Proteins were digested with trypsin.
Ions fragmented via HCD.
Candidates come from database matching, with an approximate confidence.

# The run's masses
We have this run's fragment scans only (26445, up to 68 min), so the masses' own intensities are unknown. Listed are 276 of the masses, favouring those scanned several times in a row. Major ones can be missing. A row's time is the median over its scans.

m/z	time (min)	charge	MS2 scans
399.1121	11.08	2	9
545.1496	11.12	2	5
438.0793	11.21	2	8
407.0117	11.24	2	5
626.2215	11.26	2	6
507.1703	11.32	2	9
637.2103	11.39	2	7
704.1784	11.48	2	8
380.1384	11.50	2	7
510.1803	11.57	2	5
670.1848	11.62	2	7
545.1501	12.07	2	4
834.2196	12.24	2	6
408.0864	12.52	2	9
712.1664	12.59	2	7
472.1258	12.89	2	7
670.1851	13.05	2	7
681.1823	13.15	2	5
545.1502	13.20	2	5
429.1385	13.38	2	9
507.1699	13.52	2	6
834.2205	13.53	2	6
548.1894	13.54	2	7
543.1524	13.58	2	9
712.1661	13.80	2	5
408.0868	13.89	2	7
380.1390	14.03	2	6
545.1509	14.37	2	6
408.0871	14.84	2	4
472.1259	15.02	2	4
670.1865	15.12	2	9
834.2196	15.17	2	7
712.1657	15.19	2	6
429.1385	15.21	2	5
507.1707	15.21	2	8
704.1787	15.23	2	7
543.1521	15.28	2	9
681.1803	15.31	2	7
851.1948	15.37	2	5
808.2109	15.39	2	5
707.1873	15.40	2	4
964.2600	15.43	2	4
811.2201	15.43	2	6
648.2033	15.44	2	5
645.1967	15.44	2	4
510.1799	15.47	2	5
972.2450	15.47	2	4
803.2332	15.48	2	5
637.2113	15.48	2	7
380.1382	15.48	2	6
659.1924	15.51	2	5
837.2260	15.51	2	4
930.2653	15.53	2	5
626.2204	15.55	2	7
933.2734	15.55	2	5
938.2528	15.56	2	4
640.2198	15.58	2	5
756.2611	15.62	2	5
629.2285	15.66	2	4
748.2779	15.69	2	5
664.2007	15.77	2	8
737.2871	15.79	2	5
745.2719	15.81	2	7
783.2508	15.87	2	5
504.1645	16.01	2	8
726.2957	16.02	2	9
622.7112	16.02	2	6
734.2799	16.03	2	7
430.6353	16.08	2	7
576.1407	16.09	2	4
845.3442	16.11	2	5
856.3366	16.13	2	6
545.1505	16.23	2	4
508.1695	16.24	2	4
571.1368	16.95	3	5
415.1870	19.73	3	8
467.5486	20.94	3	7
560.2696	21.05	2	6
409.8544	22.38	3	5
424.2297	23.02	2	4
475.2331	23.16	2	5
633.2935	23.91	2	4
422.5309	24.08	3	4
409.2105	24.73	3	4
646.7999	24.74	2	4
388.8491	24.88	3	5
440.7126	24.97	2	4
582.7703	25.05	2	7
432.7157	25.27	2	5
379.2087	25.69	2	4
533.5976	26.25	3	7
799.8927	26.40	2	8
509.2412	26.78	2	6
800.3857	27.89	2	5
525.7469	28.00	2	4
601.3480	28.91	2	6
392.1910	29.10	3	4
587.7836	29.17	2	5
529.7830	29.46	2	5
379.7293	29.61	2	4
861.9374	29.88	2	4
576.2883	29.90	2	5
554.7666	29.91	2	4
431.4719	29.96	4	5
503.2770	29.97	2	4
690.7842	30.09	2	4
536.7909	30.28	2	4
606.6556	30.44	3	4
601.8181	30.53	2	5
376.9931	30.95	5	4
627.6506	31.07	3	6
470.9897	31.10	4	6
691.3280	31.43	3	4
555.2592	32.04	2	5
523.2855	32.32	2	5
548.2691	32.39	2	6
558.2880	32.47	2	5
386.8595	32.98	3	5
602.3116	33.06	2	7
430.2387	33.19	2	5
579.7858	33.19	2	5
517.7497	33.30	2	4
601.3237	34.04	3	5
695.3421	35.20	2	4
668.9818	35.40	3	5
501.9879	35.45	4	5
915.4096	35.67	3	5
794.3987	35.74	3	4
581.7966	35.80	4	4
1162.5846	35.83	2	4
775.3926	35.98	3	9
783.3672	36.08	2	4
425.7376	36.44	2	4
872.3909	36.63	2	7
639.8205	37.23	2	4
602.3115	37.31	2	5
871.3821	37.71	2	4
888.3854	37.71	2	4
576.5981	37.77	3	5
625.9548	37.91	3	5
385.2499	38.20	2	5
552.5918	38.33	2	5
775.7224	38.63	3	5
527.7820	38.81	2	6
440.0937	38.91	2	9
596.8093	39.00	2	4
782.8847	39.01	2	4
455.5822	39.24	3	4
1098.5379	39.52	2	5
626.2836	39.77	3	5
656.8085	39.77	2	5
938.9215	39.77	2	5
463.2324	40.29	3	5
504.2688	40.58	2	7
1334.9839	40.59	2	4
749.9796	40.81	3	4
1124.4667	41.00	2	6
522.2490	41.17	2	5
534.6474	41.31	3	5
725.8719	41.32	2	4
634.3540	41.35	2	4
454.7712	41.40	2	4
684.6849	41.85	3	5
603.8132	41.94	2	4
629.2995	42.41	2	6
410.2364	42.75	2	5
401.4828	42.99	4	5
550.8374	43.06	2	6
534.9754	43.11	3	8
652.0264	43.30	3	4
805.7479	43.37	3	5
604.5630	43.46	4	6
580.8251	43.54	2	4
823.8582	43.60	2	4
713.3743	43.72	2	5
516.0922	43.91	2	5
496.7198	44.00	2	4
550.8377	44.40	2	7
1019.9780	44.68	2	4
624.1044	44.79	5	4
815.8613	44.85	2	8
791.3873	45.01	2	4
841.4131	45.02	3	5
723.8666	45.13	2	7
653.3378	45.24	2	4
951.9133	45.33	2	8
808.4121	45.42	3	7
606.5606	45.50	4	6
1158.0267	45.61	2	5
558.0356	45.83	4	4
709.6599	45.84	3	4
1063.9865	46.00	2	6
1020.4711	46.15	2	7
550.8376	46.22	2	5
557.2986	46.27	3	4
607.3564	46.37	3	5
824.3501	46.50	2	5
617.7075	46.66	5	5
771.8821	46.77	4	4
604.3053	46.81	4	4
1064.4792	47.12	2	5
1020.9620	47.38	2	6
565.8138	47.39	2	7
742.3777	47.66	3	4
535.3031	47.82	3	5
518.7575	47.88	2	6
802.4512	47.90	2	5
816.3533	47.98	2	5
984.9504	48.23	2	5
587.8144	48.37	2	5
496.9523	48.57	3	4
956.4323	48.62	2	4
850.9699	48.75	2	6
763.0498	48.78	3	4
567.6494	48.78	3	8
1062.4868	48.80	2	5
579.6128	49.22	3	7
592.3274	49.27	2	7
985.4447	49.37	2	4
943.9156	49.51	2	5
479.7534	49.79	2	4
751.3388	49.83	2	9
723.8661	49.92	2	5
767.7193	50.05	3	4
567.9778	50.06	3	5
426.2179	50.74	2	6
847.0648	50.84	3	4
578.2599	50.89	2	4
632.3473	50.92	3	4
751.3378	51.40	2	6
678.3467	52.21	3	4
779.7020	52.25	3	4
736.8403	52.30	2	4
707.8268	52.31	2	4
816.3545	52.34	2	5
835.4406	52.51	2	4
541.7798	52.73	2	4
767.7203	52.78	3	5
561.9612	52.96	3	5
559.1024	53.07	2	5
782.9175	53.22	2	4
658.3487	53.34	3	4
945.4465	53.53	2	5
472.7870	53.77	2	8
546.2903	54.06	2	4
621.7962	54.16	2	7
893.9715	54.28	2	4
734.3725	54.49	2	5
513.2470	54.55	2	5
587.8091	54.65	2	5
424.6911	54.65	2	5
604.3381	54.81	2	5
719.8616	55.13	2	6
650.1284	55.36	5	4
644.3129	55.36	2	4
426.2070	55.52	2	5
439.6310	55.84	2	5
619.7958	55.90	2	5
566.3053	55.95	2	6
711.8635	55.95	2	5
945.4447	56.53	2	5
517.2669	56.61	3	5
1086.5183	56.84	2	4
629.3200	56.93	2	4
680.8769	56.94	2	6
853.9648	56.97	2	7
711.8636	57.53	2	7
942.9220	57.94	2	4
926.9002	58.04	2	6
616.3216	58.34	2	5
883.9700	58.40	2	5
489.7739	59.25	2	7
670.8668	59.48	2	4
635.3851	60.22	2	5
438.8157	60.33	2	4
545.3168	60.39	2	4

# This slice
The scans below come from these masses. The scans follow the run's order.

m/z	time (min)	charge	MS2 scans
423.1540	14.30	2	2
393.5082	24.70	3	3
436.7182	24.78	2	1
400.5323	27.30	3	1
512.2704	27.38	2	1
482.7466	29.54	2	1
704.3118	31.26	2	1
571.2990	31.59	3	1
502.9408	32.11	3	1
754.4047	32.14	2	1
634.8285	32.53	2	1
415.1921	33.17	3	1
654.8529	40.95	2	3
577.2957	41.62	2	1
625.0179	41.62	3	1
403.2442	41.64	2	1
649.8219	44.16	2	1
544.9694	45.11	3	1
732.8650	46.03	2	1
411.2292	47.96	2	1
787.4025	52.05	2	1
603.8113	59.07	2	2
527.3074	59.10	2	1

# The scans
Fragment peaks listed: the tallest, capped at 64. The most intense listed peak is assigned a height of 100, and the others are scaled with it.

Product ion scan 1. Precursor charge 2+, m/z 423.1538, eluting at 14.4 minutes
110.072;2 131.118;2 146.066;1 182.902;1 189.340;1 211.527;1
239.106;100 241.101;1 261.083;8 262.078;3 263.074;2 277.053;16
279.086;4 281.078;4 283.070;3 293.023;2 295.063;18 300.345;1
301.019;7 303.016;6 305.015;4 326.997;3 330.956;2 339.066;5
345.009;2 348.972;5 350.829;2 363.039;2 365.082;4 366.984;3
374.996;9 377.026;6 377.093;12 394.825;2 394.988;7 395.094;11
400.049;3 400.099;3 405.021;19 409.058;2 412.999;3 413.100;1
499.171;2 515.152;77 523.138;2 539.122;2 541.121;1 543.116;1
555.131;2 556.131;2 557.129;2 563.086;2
Best hit: no reliable match

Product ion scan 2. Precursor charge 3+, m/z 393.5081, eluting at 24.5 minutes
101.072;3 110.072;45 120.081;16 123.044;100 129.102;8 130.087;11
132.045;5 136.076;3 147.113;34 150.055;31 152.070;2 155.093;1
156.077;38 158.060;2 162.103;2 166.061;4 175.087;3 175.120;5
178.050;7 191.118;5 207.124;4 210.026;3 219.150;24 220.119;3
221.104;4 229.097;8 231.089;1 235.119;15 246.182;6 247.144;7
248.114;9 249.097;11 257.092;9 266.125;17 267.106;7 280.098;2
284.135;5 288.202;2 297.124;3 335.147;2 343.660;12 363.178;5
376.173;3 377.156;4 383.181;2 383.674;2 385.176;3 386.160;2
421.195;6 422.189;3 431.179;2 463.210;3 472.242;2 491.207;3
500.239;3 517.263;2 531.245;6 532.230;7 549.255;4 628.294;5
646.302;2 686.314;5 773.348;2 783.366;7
Best hit: unknown

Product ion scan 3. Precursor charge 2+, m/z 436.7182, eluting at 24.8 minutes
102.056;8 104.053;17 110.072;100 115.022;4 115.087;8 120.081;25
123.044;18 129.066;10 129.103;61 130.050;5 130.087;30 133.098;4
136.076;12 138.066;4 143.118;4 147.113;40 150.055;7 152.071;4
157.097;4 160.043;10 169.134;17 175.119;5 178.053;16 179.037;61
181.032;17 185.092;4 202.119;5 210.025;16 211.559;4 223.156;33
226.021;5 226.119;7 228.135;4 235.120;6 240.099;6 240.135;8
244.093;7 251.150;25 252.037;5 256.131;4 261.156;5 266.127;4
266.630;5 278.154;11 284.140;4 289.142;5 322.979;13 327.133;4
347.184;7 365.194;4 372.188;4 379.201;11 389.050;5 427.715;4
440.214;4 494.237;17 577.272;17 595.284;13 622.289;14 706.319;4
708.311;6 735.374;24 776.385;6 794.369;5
Best hit: HLNETMK (prob. 0.99)
Identified fragments:
110.072 → H immonium
129.103 → y1-18
147.113 → y1
223.156 → a2
130.087 → y1-17
251.150 → b2
735.374 → y6
577.272 → b5-18
104.053 → M immonium
494.237 → b4
622.289 → y5
595.284 → b5
379.201 → y3
278.154 → y2
102.056 → E immonium
347.184 → b3-18
244.093 → int NE
708.311 → b6-18
289.142 → b5-18^2
365.194 → b3
228.135 → int LN
427.715 → p-18^2

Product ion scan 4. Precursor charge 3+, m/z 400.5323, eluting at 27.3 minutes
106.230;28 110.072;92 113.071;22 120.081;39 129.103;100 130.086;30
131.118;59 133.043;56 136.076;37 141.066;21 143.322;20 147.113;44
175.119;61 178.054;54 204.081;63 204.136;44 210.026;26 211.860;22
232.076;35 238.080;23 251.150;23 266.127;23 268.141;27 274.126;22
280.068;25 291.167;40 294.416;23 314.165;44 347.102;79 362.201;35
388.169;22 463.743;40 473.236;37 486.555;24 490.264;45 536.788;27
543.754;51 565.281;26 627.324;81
Best hit: IC(+57.02)ADIHQASGK (prob. 0.99)
Identified fragments:
129.103 → y1-18
110.072 → H immonium
627.324 → y6
347.102 → int C(+57.02)AD
133.043 → C(cam) immonium
543.754 → y10^2
490.264 → y5
147.113 → y1
204.136 → y2
314.165 → y6^2
463.743 → y9^2
291.167 → y3
473.236 → y5-17
362.201 → y4
130.086 → y1-17
274.126 → b2

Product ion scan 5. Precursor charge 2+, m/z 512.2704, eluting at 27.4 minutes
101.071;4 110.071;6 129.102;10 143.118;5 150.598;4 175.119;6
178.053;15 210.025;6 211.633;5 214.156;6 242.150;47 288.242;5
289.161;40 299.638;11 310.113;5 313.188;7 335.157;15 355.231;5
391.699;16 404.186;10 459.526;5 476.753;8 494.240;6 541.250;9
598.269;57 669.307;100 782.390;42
Best hit: AGILAGHDNR (prob. 0.99)
Identified fragments:
669.307 → y6
598.269 → y5
242.150 → b3
782.390 → y7
289.161 → y2
391.699 → y7^2
335.157 → y6^2
299.638 → y5^2
404.186 → y3
541.250 → y4
476.753 → y9^2
214.156 → a3
110.071 → H immonium
175.119 → y1
355.231 → b4
310.113 → int GHD
101.071 → a2

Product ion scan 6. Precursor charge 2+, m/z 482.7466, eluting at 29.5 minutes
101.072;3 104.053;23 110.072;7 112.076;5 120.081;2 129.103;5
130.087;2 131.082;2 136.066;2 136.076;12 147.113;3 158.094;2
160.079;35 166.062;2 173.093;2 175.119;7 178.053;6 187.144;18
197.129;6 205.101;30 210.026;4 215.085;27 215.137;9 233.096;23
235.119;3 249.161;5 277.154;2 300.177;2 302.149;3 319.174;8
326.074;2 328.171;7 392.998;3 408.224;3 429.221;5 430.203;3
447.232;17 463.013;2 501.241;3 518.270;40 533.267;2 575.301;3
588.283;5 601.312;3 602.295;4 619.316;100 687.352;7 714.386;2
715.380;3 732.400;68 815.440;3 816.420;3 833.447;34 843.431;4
Best hit: MTITAQSGR (prob. 0.99)
Identified fragments:
619.316 → y6
732.400 → y7
833.447 → y8
205.101 → a2
215.085 → b2-18
104.053 → M immonium
233.096 → b2
187.144 → int TI-28
447.232 → b4
215.137 → int TI
319.174 → y3
175.119 → y1
328.171 → b3-18
197.129 → int TI-18
429.221 → b4-18
602.295 → y6-17
430.203 → y4-17
501.241 → y5-17
101.072 → Q immonium
715.380 → y7-17
815.440 → y8-18
601.312 → y6-18
302.149 → y3-17
408.224 → y8-18^2
816.420 → y8-17
714.386 → y7-18
158.094 → y1-17
173.093 → int TA

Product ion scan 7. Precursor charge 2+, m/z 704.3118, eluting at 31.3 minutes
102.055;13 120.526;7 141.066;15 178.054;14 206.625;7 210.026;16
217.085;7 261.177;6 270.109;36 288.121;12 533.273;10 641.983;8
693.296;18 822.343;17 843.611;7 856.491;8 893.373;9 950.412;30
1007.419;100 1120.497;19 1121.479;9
Best hit: ASELGGAEC(+57.02)AASER (prob. 0.99)
Identified fragments:
1007.419 → y10
270.109 → b3-18
950.412 → y9
1120.497 → y11
693.296 → y6
822.343 → y7
141.066 → b2-18
102.055 → E immonium
288.121 → b3
533.273 → y5
893.373 → y8

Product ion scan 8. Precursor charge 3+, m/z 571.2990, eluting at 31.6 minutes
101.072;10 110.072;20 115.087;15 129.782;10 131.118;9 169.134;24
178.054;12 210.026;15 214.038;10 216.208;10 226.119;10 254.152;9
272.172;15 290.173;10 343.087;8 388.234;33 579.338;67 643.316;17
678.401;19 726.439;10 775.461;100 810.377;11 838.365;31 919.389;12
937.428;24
Best hit: IQEHSDQVPVGHIPR (prob. 0.90)
Identified fragments:
775.461 → y7
579.338 → y5
388.234 → y7^2
838.365 → b7
110.072 → H immonium
678.401 → y6
272.172 → y2
810.377 → a7
290.173 → y5^2
101.072 → Q immonium
254.152 → int PVG

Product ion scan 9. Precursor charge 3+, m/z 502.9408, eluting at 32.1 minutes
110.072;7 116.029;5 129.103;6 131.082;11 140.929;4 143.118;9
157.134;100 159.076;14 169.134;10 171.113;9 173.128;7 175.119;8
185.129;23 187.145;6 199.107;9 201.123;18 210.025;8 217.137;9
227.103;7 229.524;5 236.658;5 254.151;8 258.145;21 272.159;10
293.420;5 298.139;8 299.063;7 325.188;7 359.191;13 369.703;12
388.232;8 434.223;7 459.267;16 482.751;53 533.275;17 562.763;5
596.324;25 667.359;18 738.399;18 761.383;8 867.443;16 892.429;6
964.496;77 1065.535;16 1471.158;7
Best hit: AISAVTPEAAHAAAAR (prob. 0.99)
Identified fragments:
157.134 → a2
964.496 → y10
482.751 → y10^2
596.324 → y6
185.129 → b2
258.145 → int SAV
201.123 → int IS
667.359 → y7
738.399 → y8
533.275 → y11^2
459.267 → y5
1065.535 → y11
867.443 → y9
159.076 → int SA
359.191 → int SAVT
369.703 → y8^2
131.082 → int SA-28
272.159 → b3
171.113 → int AV
143.118 → int AV-28
199.107 → int TP
298.139 → int PEA
254.151 → b3-18
388.232 → y4
175.119 → y1
325.188 → b4-18
110.072 → H immonium
227.103 → int PE
173.128 → int IS-28
434.223 → y9^2

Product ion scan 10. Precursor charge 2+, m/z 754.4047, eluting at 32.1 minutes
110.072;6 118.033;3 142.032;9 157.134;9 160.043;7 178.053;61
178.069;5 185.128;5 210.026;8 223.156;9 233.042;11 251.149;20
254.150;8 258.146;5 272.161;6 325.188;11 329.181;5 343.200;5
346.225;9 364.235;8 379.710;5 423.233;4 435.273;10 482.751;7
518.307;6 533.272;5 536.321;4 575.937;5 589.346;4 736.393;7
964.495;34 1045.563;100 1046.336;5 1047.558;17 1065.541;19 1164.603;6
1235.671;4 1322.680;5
Best hit: AISAVTPEAAHAAAAR isolated at M+1 (prob. 0.90)
Identified fragments:
964.495 → y10
1065.541 → y11
325.188 → b4-18
157.134 → a2
254.150 → b3-18
482.751 → y10^2
272.161 → b3
1164.603 → y12
110.072 → H immonium
343.200 → b4
1322.680 → y14
258.146 → int SAV
533.272 → y11^2
185.128 → b2

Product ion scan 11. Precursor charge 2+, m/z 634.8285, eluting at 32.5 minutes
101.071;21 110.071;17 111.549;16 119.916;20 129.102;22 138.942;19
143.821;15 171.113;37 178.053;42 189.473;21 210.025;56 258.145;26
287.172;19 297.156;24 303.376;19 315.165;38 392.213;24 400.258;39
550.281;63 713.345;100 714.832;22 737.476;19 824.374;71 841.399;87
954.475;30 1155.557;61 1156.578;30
Best hit: IGSGIQYGTGTSK (prob. 0.99)
Identified fragments:
713.345 → y7
841.399 → y8
824.374 → y8-17
550.281 → y6
1155.557 → y12
315.165 → b4
171.113 → b2
954.475 → y9
258.145 → b3
392.213 → y4
297.156 → b4-18
129.102 → y1-18
101.071 → Q immonium
287.172 → a4

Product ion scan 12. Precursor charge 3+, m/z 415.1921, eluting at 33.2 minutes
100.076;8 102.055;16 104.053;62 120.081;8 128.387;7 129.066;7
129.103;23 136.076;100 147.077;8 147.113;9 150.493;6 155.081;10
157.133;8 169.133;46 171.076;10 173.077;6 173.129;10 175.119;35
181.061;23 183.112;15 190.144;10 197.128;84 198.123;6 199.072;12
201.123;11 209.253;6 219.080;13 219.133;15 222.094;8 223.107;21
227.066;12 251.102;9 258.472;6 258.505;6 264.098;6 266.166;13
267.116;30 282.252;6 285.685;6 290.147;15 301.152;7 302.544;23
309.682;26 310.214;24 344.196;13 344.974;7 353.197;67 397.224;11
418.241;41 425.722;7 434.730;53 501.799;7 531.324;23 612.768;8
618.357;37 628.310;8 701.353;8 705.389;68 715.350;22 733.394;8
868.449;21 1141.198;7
Best hit: EDMYSSLKDR (prob. 0.99)
Identified fragments:
136.076 → Y immonium
705.389 → y6
353.197 → y6^2
104.053 → M immonium
434.730 → y7^2
418.241 → y3
618.357 → y5
175.119 → y1
309.682 → y5^2
531.324 → y4
223.107 → int YS-28
868.449 → y7
102.055 → a1
183.112 → int SL-18
290.147 → y2
266.166 → y4^2
344.196 → y6-18^2
227.066 → b2-18
201.123 → int SL
173.129 → int SL-28
251.102 → int YS
425.722 → y7-18^2

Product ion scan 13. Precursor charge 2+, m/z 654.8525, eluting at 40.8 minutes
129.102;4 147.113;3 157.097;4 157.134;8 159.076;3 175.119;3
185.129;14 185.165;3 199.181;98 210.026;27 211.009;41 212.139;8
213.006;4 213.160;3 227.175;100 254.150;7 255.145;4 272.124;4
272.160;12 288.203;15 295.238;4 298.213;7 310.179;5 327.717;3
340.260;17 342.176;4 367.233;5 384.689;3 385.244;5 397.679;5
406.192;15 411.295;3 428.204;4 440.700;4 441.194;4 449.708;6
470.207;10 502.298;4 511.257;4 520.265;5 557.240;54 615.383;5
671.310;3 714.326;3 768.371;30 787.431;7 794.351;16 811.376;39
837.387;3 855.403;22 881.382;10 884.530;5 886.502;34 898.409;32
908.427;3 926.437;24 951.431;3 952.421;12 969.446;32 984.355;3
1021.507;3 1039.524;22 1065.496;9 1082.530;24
Best hit: LLLASPR(+0.98)SC(+57.02)YK (prob. 0.90)
Identified fragments:
227.175 → b2
199.181 → a2
557.240 → y4
811.376 → y6
898.409 → y7
969.446 → y8
1082.530 → y9
340.260 → b3
794.351 → y6-17
406.192 → y6^2
185.129 → int LA
952.421 → y8-17
272.160 → int LAS
881.382 → y7-17
470.207 → y3
1065.496 → y9-17
157.134 → int LA-28
254.150 → int LAS-18
298.213 → int LLA
449.708 → y7^2
397.679 → y6-17^2
310.179 → y2
385.244 → int LLAS
255.145 → int PR(+0.98)
440.700 → y7-18^2
129.102 → y1-18
441.194 → y7-17^2
342.176 → int SPR(+0.98)
951.431 → y8-18
411.295 → b4
159.076 → int AS
714.326 → y5
147.113 → y1

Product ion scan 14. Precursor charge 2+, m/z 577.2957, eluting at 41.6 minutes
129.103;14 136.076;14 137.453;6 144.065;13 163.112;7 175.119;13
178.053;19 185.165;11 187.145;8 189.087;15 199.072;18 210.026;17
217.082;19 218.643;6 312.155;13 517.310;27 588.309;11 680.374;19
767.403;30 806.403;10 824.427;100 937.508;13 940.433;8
Best hit: DTLGSYGTLAR (prob. 0.99)
Identified fragments:
824.427 → y8
767.403 → y7
517.310 → y5
217.082 → b2
680.374 → y6
199.072 → b2-18
189.087 → a2
136.076 → Y immonium
312.155 → b3-18
175.119 → y1
937.508 → y9

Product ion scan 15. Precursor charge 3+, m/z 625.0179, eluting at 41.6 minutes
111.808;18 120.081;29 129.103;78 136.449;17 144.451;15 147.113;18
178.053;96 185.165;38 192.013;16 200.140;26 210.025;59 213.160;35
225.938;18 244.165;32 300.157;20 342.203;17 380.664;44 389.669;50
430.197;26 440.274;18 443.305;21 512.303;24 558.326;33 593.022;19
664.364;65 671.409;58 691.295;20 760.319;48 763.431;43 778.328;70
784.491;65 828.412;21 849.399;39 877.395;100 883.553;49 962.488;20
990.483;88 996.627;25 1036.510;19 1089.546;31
Best hit: RYC(+57.02)PNSVLVIIDAKPK (prob. 0.99)
Identified fragments:
877.395 → b7
990.483 → b8
129.103 → y1-18
778.328 → b6
784.491 → y7
671.409 → y6
389.669 → b6^2
883.553 → y8
760.319 → b6-18
380.664 → b6-18^2
849.399 → a7
185.165 → int VL-28
213.160 → int VL
558.326 → y5
244.165 → y2
1089.546 → b9
430.197 → b7-18^2
200.140 → int AK
996.627 → y9
443.305 → y4
691.295 → b5
962.488 → a8
300.157 → int IDA
147.113 → y1
342.203 → int IID

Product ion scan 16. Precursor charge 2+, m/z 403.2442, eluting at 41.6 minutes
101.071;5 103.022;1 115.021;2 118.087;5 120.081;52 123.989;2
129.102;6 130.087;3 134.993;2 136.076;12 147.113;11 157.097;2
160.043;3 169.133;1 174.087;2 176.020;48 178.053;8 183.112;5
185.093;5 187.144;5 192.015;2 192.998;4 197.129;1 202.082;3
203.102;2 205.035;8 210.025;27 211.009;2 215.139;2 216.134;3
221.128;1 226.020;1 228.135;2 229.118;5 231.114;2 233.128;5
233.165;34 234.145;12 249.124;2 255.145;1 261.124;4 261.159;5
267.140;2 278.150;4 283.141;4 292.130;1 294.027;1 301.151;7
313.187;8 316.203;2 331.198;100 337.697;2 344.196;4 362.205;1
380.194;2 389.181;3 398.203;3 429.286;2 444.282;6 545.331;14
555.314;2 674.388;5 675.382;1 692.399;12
Best hit: LFTIPSK (prob. 0.99)
Identified fragments:
331.198 → y3
120.081 → F immonium
233.165 → a2
545.331 → y5
692.399 → y6
234.145 → y2
147.113 → y1
313.187 → y3-18
129.102 → y1-18
444.282 → y4
674.388 → y6-18
261.159 → b2
187.144 → int TI-28
185.093 → int PS
344.196 → b3-18
216.134 → y2-18
130.087 → y1-17
157.097 → int PS-28
337.697 → y6-18^2
249.124 → int FT
215.139 → int TI
231.114 → int FT-18
197.129 → int TI-18
362.205 → b3
221.128 → int FT-28

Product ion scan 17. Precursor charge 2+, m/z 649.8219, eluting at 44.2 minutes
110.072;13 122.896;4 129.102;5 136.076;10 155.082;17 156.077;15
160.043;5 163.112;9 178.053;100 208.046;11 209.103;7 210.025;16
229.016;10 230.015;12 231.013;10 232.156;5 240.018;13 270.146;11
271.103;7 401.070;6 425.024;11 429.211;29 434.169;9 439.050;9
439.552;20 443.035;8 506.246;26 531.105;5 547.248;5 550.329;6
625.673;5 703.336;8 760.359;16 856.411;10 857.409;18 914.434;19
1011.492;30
Best hit: SSLPGPGGVIYDH (prob. 0.99)
Identified fragments:
1011.492 → y10
429.211 → y8^2
506.246 → y10^2
914.434 → y9
857.409 → y8
155.082 → int PG
760.359 → y7
156.077 → y1
110.072 → H immonium
270.146 → b3-18
136.076 → Y immonium
434.169 → y3
703.336 → y6
271.103 → y2
547.248 → y4

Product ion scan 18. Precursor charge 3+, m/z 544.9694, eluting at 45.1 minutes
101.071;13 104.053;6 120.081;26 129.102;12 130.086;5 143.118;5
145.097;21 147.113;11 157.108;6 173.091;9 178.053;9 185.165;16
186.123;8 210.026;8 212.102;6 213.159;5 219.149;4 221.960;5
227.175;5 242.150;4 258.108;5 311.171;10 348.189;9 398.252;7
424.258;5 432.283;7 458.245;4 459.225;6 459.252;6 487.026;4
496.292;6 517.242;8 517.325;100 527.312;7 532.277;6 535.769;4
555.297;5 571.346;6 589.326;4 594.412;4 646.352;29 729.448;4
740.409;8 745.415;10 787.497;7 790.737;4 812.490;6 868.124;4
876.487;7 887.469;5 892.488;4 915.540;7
Best hit: GKPNVIMFVGLQGSGK isolated at M+1 (prob. 0.99)
Identified fragments:
646.352 → y7
120.081 → F immonium
101.071 → Q immonium
129.102 → y1-18
147.113 → y1
311.171 → int PNV
745.415 → y8
348.189 → y4
740.409 → b7
186.123 → b2
496.292 → b5
104.053 → M immonium
459.225 → y5-17
130.086 → y1-17
887.469 → b8
555.297 → int PNVIM
424.258 → int PNVI
892.488 → y9
458.245 → y5-18
589.326 → y6

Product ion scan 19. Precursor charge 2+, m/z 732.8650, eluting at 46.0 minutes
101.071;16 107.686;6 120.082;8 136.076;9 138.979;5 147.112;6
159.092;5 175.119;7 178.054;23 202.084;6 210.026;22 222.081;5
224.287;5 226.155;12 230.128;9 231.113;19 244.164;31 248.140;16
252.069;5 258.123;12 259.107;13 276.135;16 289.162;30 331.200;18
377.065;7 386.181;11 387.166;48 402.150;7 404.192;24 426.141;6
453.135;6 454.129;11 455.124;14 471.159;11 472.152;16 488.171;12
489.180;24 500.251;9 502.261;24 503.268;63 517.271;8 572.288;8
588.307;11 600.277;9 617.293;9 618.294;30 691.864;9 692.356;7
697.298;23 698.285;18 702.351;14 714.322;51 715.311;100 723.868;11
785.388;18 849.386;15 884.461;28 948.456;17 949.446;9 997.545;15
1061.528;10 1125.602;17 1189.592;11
Best hit: QFQIVM(+15.99)NALDNR (prob. 0.99)
Identified fragments:
387.166 → b3-17
289.162 → y2
884.461 → y8-64
404.192 → b3
785.388 → y7-64
1125.602 → y10-64
948.456 → b8
101.071 → a1
276.135 → b2
248.140 → a2
849.386 → y7
997.545 → y9-64
702.351 → y6
259.107 → b2-17
258.123 → b2-18
723.868 → p-18^2
588.307 → y5
386.181 → b3-18
1189.592 → y10
1061.528 → b9
500.251 → b4-17
517.271 → b4
120.082 → F immonium
175.119 → y1

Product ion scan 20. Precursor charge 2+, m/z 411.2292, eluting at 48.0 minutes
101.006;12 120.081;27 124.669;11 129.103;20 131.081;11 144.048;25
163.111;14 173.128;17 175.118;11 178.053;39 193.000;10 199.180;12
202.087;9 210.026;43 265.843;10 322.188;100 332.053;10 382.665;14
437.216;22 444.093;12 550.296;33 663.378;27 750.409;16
Best hit: ASLLDFR (prob. 0.98)
Identified fragments:
322.188 → y2
550.296 → y4
120.081 → F immonium
663.378 → y5
437.216 → y3
750.409 → y6
131.081 → a2
175.118 → y1

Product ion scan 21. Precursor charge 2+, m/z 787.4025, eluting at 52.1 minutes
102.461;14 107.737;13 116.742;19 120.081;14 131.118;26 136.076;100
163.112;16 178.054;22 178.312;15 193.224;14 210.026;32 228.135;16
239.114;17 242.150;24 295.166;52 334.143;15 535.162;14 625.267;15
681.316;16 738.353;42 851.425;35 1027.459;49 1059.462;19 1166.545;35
Best hit: THR(+0.98)DNLLNSNLYI (prob. 0.85) or THRDN(+0.98)LLNSNLYI (prob. 0.15)
The doubt is over which residue is modified.
Identified fragments under the best match:
136.076 → Y immonium
295.166 → y2
738.353 → b6
1166.545 → b10
851.425 → b7
239.114 → b2
228.135 → int NL
625.267 → b5

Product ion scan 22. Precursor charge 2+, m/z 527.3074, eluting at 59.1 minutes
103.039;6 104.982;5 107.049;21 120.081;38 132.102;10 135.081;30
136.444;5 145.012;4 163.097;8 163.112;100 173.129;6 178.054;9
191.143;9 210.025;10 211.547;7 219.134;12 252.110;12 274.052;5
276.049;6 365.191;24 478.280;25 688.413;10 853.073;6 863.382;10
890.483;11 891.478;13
Best hit: NHLLPLFSL (prob. 0.99)
Identified fragments:
120.081 → F immonium
478.280 → b4
365.191 → b3
219.134 → y2
252.110 → b2
688.413 → b6
132.102 → y1

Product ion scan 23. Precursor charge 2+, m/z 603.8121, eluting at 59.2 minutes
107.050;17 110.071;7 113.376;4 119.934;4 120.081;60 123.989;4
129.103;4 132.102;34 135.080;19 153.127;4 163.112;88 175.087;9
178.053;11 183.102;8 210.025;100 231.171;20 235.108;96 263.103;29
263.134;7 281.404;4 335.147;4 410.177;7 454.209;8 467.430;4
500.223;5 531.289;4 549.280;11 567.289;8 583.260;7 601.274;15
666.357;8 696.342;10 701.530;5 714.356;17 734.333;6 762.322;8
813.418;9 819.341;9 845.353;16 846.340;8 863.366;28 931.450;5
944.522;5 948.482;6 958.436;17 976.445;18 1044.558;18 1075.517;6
Best hit: DFFTNHTLVL (prob. 0.99)
Identified fragments:
235.108 → a2
120.081 → F immonium
132.102 → y1
263.103 → b2
863.366 → b7
231.171 → y2
976.445 → b8
958.436 → b8-18
845.353 → b7-18
846.340 → b7-17
762.322 → b6
110.071 → H immonium
1075.517 → b9
944.522 → y8
500.223 → int FTNH

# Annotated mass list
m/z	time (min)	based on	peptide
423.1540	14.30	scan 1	unlabelled
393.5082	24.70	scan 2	unlabelled
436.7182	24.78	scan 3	HLNETMK
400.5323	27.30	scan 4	IC(+57.02)ADIHQASGK
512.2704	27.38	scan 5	AGILAGHDNR
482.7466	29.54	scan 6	MTITAQSGR
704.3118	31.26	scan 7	ASELGGAEC(+57.02)AASER
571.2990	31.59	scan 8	IQEHSDQVPVGHIPR
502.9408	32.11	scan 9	AISAVTPEAAHAAAAR
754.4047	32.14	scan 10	AISAVTPEAAHAAAAR isolated at M+1
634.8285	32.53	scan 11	IGSGIQYGTGTSK
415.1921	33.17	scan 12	EDMYSSLKDR
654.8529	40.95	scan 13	LLLASPR(+0.98)SC(+57.02)YK
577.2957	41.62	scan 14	DTLGSYGTLAR
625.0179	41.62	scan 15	RYC(+57.02)PNSVLVIIDAKPK
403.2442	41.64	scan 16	LFTIPSK
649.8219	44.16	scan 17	SSLPGPGGVIYDH
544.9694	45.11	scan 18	GKPNVIMFVGLQGSGK isolated at M+1
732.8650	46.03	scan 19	QFQIVM(+15.99)NALDNR
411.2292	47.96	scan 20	ASLLDFR
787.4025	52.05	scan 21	THR(+0.98)DNLLNSNLYI (site uncertain)
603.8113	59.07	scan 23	DFFTNHTLVL
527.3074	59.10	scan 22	NHLLPLFSL